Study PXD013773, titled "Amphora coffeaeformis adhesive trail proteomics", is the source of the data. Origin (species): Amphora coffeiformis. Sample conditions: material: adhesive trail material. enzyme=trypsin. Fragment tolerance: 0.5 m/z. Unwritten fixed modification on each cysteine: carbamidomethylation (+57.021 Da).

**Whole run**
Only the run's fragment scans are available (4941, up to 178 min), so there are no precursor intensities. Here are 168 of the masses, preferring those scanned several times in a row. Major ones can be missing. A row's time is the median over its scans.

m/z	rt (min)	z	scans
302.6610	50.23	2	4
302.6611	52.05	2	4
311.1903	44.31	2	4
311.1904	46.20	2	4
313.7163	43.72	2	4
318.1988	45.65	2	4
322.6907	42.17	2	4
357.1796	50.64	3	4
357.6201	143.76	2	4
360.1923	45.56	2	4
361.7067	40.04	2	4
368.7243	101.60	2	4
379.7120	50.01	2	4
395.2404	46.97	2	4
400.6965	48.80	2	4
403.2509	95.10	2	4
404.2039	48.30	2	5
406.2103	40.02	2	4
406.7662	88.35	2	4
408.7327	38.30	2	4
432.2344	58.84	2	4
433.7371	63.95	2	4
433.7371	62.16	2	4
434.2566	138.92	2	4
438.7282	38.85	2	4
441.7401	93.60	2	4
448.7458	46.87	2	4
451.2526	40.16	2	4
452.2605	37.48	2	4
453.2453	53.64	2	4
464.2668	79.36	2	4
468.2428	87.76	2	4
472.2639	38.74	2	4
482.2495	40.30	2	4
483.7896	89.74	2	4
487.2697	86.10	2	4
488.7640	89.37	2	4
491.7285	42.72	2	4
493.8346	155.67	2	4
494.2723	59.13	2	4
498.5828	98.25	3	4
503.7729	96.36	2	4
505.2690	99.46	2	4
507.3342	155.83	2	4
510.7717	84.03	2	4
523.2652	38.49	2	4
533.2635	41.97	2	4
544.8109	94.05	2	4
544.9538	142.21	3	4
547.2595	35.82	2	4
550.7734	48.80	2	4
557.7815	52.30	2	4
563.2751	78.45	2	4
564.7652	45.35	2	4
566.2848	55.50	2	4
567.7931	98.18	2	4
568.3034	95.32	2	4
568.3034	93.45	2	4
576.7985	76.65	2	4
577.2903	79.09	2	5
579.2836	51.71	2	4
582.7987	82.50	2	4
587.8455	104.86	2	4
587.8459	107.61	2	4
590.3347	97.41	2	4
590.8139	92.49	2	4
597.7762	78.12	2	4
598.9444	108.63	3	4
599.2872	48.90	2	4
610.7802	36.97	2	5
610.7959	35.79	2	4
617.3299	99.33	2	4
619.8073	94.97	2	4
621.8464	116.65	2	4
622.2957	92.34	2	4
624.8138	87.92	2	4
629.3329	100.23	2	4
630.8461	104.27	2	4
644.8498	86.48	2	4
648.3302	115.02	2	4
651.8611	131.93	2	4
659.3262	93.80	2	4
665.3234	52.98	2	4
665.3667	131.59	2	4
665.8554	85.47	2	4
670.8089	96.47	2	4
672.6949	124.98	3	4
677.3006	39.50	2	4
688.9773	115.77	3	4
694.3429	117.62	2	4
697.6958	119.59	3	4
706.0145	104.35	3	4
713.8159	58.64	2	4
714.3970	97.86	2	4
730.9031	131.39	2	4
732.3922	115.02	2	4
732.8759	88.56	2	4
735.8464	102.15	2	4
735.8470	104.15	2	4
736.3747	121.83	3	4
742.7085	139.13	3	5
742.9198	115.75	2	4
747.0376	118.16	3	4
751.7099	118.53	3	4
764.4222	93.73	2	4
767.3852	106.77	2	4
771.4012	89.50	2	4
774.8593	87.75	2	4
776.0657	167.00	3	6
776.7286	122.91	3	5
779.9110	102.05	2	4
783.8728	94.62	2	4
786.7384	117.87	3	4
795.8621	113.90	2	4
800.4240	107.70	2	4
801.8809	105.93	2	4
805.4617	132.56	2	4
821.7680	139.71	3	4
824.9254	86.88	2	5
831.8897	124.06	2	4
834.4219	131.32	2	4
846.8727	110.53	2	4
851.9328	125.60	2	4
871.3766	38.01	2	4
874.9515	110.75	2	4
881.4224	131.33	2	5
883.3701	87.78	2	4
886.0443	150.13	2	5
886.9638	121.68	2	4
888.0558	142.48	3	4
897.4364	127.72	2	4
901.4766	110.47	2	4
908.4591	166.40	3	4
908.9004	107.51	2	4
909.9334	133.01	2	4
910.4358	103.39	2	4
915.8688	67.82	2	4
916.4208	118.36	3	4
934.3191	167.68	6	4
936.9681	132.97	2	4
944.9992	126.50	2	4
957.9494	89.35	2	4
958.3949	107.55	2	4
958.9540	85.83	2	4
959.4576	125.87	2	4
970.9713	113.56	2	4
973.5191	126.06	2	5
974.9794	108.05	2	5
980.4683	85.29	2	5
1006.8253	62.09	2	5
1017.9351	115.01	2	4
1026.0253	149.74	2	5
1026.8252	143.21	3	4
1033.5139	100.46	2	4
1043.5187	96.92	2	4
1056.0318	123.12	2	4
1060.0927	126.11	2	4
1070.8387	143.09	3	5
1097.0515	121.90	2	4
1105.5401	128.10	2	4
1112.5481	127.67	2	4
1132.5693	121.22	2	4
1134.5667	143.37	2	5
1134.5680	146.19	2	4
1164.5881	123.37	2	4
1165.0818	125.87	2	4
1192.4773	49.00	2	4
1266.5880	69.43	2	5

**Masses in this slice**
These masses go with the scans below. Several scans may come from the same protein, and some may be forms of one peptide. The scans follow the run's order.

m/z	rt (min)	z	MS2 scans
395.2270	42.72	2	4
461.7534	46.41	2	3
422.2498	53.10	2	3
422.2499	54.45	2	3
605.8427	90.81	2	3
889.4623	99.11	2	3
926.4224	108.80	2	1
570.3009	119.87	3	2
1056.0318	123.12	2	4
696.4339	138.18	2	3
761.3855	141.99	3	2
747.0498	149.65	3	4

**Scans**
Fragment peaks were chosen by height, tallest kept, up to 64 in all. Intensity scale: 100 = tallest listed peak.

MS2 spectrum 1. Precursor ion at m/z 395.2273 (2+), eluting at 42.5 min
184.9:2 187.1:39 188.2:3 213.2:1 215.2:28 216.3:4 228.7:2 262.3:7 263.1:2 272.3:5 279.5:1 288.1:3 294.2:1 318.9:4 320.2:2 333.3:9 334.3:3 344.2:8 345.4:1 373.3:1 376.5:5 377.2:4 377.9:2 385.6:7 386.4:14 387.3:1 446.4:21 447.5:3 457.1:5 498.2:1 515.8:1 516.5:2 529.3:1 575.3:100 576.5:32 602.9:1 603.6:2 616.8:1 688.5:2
Annotated peaks: 575.3 [y5]; 187.1 [a2]; 576.5 [y5 isotope]; 215.2 [b2]; 446.4 [y4]; 386.4 [precursor-H2O++]; 333.3 [y3]; 344.2 [b3]; 262.3 [y2]; 457.1 [b4]; 288.1 [y5++]; 447.5 [y4 isotope]
Likeliest peptide: TLELASR, 99%
Source protein: Uncharacterized protein (ACOF00016_LOCUS5919, A0A7S3P6E4)

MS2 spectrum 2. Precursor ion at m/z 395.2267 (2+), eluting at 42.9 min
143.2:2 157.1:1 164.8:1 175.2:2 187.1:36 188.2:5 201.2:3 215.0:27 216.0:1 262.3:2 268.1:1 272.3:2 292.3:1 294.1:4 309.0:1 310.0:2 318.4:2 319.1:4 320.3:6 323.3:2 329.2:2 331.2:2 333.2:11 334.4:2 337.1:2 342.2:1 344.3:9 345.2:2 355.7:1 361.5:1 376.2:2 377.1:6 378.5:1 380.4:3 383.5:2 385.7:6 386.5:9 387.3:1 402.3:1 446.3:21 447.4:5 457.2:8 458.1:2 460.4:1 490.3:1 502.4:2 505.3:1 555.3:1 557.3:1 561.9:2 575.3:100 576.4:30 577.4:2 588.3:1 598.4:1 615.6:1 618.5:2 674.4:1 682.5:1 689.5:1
Same precursor as scan 1 and at about the same time. Shared peaks include that scan's b2, b3, b4, y2, y3, y4 and y5.
Annotated peaks: 575.3 [y5]; 187.1 [a2]; 576.4 [y5 isotope]; 215.0 [b2]; 446.3 [y4]; 333.2 [y3]; 386.5 [precursor-H2O++]; 344.3 [b3]; 457.2 [b4]; 447.4 [y4 isotope]; 175.2 [y1]; 262.3 [y2]; 458.1 [b4 isotope]
Likeliest peptide: TLELASR, 98%
Source protein: Uncharacterized protein (ACOF00016_LOCUS5919, A0A7S3P6E4)

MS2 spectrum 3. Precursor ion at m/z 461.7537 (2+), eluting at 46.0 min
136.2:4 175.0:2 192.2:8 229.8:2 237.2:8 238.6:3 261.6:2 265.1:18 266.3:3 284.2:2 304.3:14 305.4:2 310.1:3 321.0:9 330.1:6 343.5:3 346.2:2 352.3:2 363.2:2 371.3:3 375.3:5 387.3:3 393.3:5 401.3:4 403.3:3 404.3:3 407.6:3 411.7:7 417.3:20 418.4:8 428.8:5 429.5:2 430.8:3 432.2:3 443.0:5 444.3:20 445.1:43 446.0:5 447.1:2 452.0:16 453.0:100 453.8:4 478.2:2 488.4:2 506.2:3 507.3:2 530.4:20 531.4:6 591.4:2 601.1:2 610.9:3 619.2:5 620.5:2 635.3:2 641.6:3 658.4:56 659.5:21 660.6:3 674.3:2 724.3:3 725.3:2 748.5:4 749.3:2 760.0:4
Annotated peaks: 453.0 [precursor-H2O++]; 417.3 [y3]; 530.4 [y4]; 304.3 [y2]; 418.4 [y3 isotope]; 531.4 [y4 isotope]; 393.3 [b4]; 375.3 [b4-H2O]; 748.5 [b7]; 749.3 [b7 isotope]
Likeliest peptide: ASFSILER, 90%
Source protein: START domain-containing protein (ACOF00016_LOCUS5634, A0A7S3L5S8)

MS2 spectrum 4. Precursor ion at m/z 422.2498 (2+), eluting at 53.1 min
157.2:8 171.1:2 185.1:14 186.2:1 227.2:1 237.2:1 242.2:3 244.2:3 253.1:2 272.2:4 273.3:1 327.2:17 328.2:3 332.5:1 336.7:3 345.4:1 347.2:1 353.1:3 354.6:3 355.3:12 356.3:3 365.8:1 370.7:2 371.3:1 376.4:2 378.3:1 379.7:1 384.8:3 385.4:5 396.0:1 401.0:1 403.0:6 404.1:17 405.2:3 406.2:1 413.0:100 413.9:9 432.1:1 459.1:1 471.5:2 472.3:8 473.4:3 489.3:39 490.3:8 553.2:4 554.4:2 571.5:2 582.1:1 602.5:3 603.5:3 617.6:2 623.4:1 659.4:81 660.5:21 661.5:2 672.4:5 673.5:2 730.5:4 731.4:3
Annotated peaks: 413.0 [precursor-H2O++]; 659.4 [y7]; 660.5 [y7 isotope]; 185.1 [b2]; 157.2 [a2]; 730.5 [y8]; 272.2 [b3]; 731.4 [y8 isotope]
Likeliest peptide: LASVSAAPK, 90%
Source protein: Uncharacterized protein (ACOF00016_LOCUS4354, A0A7S3P1T7)

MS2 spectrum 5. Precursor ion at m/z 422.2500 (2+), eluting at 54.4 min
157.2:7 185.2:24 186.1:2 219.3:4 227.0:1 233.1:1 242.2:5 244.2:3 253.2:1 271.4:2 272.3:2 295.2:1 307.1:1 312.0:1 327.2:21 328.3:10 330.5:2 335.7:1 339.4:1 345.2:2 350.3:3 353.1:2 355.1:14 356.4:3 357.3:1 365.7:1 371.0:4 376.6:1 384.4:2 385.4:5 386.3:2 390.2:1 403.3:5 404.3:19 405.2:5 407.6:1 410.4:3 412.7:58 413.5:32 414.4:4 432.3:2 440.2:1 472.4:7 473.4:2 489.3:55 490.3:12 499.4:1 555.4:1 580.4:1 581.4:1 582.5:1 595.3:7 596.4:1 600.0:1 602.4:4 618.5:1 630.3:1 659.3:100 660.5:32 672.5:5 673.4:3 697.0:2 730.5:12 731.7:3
The same precursor as scan 4. The peaks in common include scan 4's b2, y7 and y8.
Annotated peaks: 659.3 [y7]; 413.5 [precursor-H2O++]; 660.5 [y7 isotope]; 185.2 [b2]; 730.5 [y8]; 157.2 [a2]; 731.7 [y8 isotope]
Likeliest peptide: LASVSAAPK, 98%
Source protein: Uncharacterized protein (ACOF00016_LOCUS4354, A0A7S3P1T7)

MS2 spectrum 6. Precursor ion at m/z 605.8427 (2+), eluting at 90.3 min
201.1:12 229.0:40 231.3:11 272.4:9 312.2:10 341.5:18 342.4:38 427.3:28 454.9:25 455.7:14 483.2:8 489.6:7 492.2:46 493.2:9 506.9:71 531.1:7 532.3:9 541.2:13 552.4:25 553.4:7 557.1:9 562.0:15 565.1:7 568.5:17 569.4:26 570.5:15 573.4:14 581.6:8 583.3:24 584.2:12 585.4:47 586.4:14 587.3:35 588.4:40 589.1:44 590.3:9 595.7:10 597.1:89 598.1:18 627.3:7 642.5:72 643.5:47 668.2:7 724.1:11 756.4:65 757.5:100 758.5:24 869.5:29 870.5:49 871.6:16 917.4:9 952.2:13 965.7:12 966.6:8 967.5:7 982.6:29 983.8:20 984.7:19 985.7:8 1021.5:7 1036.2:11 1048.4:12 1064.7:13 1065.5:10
Annotated peaks: 597.1 [precursor-H2O++]; 642.5 [y6]; 756.4 [y7]; 585.4 [y5]; 492.2 [y9++]; 229.0 [b2]; 342.4 [b3]; 869.5 [y8]; 982.6 [y9]; 427.3 [a4]; 569.4 [b5]; 552.4 [b5-NH3]; 983.8 [y9 isotope]; 586.4 [y5 isotope]; 1064.7 [b10]; 965.7 [y9-NH3]; 201.1 [a2]; 1065.5 [b10 isotope]; 966.6 [y9-NH3 isotope]; 553.4 [b5-NH3 isotope]
Likeliest peptide: VELLNGPNNIK, 99%
Source protein: Uncharacterized protein (ACOF00016_LOCUS17209, A0A7S3LIC3)

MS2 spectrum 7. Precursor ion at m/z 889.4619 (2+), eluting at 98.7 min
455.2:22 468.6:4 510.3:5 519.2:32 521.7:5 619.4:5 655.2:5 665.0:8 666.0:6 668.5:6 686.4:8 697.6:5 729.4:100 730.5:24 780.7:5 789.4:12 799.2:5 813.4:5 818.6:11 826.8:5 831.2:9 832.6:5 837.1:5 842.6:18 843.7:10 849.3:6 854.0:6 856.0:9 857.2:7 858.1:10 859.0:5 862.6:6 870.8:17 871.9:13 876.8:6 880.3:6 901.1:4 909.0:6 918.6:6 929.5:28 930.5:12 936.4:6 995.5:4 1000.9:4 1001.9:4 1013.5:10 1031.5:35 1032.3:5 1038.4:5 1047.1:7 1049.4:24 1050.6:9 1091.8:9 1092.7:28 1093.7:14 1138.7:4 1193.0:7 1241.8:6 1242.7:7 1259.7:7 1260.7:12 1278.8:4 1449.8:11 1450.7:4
Annotated peaks: 729.4 [y7]; 1031.5 [b11-H2O]; 519.2 [y5]; 1092.7 [y10]; 929.5 [y9]; 1049.4 [b11]; 730.5 [y7 isotope]; 842.6 [y8]; 1093.7 [y10 isotope]; 1260.7 [y12-H2O]; 930.5 [y9 isotope]; 789.4 [y16++]; 1449.8 [y15]; 843.7 [y8 isotope]; 1050.6 [b11 isotope]; 686.4 [b8]; 1259.7 [b13]; 1242.7 [b13-NH3]; 936.4 [b10]; 918.6 [b10-H2O]; 849.3 [b9]; 1241.8 [b13-H2O]; 1032.3 [b11-H2O isotope]; 1450.7 [y15 isotope]; 1278.8 [y12]
Likeliest peptide: TVQGGGSVYSIPLPAGM[+15.9949]K, 98%
Source protein: Uncharacterized protein (ACOF00016_LOCUS17209, A0A7S3LIC3)

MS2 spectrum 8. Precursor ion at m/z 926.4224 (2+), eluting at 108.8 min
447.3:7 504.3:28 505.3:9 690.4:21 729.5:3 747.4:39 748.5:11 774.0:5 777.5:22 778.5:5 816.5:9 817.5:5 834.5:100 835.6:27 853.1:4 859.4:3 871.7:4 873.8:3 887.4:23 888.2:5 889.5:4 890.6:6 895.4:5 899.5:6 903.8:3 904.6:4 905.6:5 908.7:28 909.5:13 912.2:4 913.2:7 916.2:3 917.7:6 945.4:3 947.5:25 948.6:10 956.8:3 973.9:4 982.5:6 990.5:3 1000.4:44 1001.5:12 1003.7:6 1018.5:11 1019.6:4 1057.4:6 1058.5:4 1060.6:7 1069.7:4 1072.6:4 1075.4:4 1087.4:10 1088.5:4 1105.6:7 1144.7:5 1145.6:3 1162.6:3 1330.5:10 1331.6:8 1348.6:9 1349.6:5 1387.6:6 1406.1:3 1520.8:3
Annotated peaks: 834.5 [y8]; 747.4 [y7]; 504.3 [y5]; 835.6 [y8 isotope]; 690.4 [y6]; 748.5 [y7 isotope]; 1018.5 [b9]; 1330.5 [b12-H2O]; 1087.4 [b10-H2O]; 1348.6 [b12]; 816.5 [y8-H2O or b7-NH3]; 505.3 [y5 isotope]; 1331.6 [b12-H2O isotope]; 1105.6 [b10]; 447.3 [y4]; 890.6 [b8]; 1144.7 [b11-H2O]; 1349.6 [b12 isotope]; 1162.6 [b11]; 990.5 [a9]; 945.4 [y9-NH3]; 729.5 [y7-H2O]
Likeliest peptide: IGAWEEFGQSGWGQDGK, 90%
Source protein: Carbohydrate sulfotransferase (ACOF00016_LOCUS14558, A0A7S3PBZ5)

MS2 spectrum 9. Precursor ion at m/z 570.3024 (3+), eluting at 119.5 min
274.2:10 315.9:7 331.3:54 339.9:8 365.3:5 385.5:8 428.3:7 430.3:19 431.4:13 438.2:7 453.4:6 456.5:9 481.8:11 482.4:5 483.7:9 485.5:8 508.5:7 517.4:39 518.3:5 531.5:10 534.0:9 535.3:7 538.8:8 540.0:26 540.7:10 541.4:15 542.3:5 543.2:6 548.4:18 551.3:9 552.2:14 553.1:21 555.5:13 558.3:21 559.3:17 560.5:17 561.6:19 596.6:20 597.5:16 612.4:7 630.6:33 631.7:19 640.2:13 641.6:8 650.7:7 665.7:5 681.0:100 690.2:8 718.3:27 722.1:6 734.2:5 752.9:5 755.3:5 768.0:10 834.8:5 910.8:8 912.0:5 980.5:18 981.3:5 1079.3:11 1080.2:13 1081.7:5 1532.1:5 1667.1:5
Annotated peaks: 681.0 [b13-H2O++]; 331.3 [y3]; 517.4 [y5]; 630.6 [y6]; 718.3 [b14++]; 430.3 [y4]; 980.5 [b9]; 640.2 [b12++]; 481.8 [b9-H2O++]; 768.0 [b15++]; 274.2 [y2]; 531.5 [b10-H2O++]; 690.2 [b13++]; 612.4 [y6-H2O]; 315.9 [y6++]; 453.4 [b8-H2O++]; 981.3 [b9 isotope]; 365.3 [y7++]; 518.3 [y5 isotope]
Likeliest peptide: VPAEFYDTGVLSVGVR, 90%
Source protein: VWFD domain-containing protein (A0A516EZ45)

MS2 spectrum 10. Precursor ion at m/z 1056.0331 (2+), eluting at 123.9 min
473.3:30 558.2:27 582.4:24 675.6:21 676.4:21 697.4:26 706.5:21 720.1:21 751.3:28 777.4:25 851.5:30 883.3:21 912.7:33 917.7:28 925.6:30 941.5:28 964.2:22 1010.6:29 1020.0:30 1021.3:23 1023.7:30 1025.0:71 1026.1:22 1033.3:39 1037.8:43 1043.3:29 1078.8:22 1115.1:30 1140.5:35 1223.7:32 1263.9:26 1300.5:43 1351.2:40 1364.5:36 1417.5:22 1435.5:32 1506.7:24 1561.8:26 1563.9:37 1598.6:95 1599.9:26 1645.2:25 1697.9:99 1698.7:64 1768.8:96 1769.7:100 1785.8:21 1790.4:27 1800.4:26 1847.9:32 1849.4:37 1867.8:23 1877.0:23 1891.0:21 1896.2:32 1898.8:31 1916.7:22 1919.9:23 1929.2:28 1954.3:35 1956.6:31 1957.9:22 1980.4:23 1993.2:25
Annotated peaks: 1769.7 [b16 isotope]; 1697.9 [b15]; 1768.8 [b16]; 1598.6 [y14]; 1364.5 [b12]; 1435.5 [b13]; 582.4 [a6]; 1417.5 [b13-H2O]; 676.4 [y6]
Likeliest peptide: ITNLAPMEFPSYAYVAPIN, 85% or none of these, 15%
Source protein: Uncharacterized protein (ACOF00016_LOCUS17209, A0A7S3LIC3)

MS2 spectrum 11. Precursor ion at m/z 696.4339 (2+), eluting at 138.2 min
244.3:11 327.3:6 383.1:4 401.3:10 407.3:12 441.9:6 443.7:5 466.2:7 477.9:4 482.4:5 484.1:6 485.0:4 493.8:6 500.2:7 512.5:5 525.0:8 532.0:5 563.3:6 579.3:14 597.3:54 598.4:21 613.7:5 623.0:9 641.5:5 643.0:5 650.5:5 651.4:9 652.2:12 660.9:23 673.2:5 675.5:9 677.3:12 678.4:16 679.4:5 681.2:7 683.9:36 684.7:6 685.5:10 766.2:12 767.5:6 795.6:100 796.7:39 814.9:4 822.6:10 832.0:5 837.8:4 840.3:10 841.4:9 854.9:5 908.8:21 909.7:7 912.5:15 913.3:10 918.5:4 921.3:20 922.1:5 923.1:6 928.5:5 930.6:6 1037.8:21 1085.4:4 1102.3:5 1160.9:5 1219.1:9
Annotated peaks: 795.6 [y7]; 597.3 [y5 or b6]; 796.7 [y7 isotope]; 660.9 [y12++]; 1037.8 [y9]; 908.8 [y8]; 579.3 [b6-H2O or y5-H2O]; 652.2 [y12-H2O++]; 401.3 [y3]; 500.2 [y4]; 466.2 [b5-H2O]; 909.7 [y8 isotope]; 327.3 [a4]; 767.5 [a8]; 482.4 [y4-H2O]
Likeliest peptide: ALGLELPTPVLLR, 99%
Source protein: Thioredoxin domain-containing protein (ACOF00016_LOCUS15684, A0A7S3LCX4)

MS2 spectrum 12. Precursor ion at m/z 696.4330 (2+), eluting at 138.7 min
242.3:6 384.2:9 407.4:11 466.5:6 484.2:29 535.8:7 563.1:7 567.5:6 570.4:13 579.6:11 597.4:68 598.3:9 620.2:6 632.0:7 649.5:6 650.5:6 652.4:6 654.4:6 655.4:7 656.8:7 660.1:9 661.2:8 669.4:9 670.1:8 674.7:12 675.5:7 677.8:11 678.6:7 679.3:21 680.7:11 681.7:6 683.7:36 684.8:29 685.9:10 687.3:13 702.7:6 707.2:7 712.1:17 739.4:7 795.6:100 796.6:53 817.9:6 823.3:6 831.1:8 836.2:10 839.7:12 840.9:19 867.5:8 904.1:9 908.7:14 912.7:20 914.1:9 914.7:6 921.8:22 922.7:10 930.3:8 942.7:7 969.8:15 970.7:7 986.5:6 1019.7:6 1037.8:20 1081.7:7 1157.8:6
The same precursor as scan 11. Recurring here: scan 11's y7, y8 and y9.
Annotated peaks: 795.6 [y7]; 597.4 [y5 or b6]; 796.6 [y7 isotope]; 484.2 [b5]; 1037.8 [y9]; 908.7 [y8]; 687.3 [precursor-H2O++]; 579.6 [y5-H2O or b6-H2O]; 384.2 [y3-NH3]; 242.3 [b3]; 1019.7 [y9-H2O]; 466.5 [b5-H2O]
Likeliest peptide: ALGLELPTPVLLR, 99%
Source protein: Thioredoxin domain-containing protein (ACOF00016_LOCUS15684, A0A7S3LCX4)

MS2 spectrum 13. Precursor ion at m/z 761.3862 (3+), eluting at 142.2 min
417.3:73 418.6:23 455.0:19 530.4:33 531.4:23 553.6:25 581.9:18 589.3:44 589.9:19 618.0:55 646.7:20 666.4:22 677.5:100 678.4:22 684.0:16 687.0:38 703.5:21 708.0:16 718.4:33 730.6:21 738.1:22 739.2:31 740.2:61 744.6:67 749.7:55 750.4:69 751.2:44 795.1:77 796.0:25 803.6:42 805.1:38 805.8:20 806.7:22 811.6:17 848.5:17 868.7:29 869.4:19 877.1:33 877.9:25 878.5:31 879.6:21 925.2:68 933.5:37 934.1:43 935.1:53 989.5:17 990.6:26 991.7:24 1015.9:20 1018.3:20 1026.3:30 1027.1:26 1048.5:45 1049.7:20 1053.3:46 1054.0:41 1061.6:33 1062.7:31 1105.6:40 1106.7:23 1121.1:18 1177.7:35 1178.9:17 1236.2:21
Annotated peaks: 618.0 [b13++]; 1048.5 [y11]; 589.3 [b12++]; 1105.6 [y12]; 1177.7 [b12]; 553.6 [y12++]; 1106.7 [y12 isotope]; 646.7 [b14++]; 581.9 [y13++]; 1178.9 [b12 isotope]; 848.5 [b8]
Likeliest peptide: K[+14.0157]M[+15.9949]ATVVTSSGQGGGGSVTTAANE[+14.0157]K, 25% or K[+14.0157]M[+15.9949]ATVVTSSGQGGGGSVTTAANEK[+14.0157], 5% or none of these, 70%
The peaks do not settle the modification site.
Source protein: Sodium/calcium exchanger membrane region domain-containing protein (ACOF00016_LOCUS10378, A0A7S3L734), if the peptide is right

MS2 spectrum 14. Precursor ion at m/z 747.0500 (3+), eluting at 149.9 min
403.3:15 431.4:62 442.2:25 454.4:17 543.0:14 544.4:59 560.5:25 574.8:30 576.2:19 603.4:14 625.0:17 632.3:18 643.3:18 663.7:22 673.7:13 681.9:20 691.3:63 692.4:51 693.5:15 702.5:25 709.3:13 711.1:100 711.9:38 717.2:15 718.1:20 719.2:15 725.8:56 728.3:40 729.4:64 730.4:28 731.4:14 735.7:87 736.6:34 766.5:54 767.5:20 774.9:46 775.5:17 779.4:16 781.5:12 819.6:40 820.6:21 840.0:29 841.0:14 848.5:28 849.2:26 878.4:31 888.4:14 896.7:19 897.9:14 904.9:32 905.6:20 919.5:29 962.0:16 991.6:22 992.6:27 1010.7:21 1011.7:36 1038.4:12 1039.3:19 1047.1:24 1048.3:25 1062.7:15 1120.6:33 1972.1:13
Annotated peaks: no ion series assigned
Likeliest peptide: no confident match

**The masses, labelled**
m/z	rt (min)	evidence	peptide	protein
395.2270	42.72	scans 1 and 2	TLELASR	Uncharacterized protein (A0A7S3P6E4)
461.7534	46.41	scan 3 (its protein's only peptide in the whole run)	ASFSILER	START domain-containing protein (A0A7S3L5S8) (rests on one peptide)
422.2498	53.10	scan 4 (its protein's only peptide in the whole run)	LASVSAAPK	Uncharacterized protein (A0A7S3P1T7) (rests on one peptide)
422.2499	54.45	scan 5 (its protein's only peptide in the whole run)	LASVSAAPK	Uncharacterized protein (A0A7S3P1T7) (rests on one peptide)
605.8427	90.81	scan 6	VELLNGPNNIK	Uncharacterized protein (A0A7S3LIC3)
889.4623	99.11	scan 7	TVQGGGSVYSIPLPAGM[+15.9949]K	Uncharacterized protein (A0A7S3LIC3)
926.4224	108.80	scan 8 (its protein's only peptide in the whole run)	IGAWEEFGQSGWGQDGK	Carbohydrate sulfotransferase (A0A7S3PBZ5) (rests on one peptide)
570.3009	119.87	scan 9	VPAEFYDTGVLSVGVR	VWFD domain-containing protein (A0A516EZ45)
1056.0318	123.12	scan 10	ITNLAPMEFPSYAYVAPIN	Uncharacterized protein (A0A7S3LIC3)
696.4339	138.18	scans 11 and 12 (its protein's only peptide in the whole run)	ALGLELPTPVLLR	Thioredoxin domain-containing protein (A0A7S3LCX4) (rests on one peptide)
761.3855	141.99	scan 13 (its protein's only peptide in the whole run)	K[+14.0157]M[+15.9949]ATVVTSSGQGGGGSVTTAANE[+14.0157]K (only a guess)	Sodium/calcium exchanger membrane region domain-containing protein (A0A7S3L734), if the peptide is right (rests on one peptide)
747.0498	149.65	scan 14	no label	-

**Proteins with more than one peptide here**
- Scans 6, 7 and 10: 3 peptides of Uncharacterized protein (ACOF00016_LOCUS17209, A0A7S3LIC3). These scans cover residues 176-193, 210-220 and 250-268 of its 268 residues.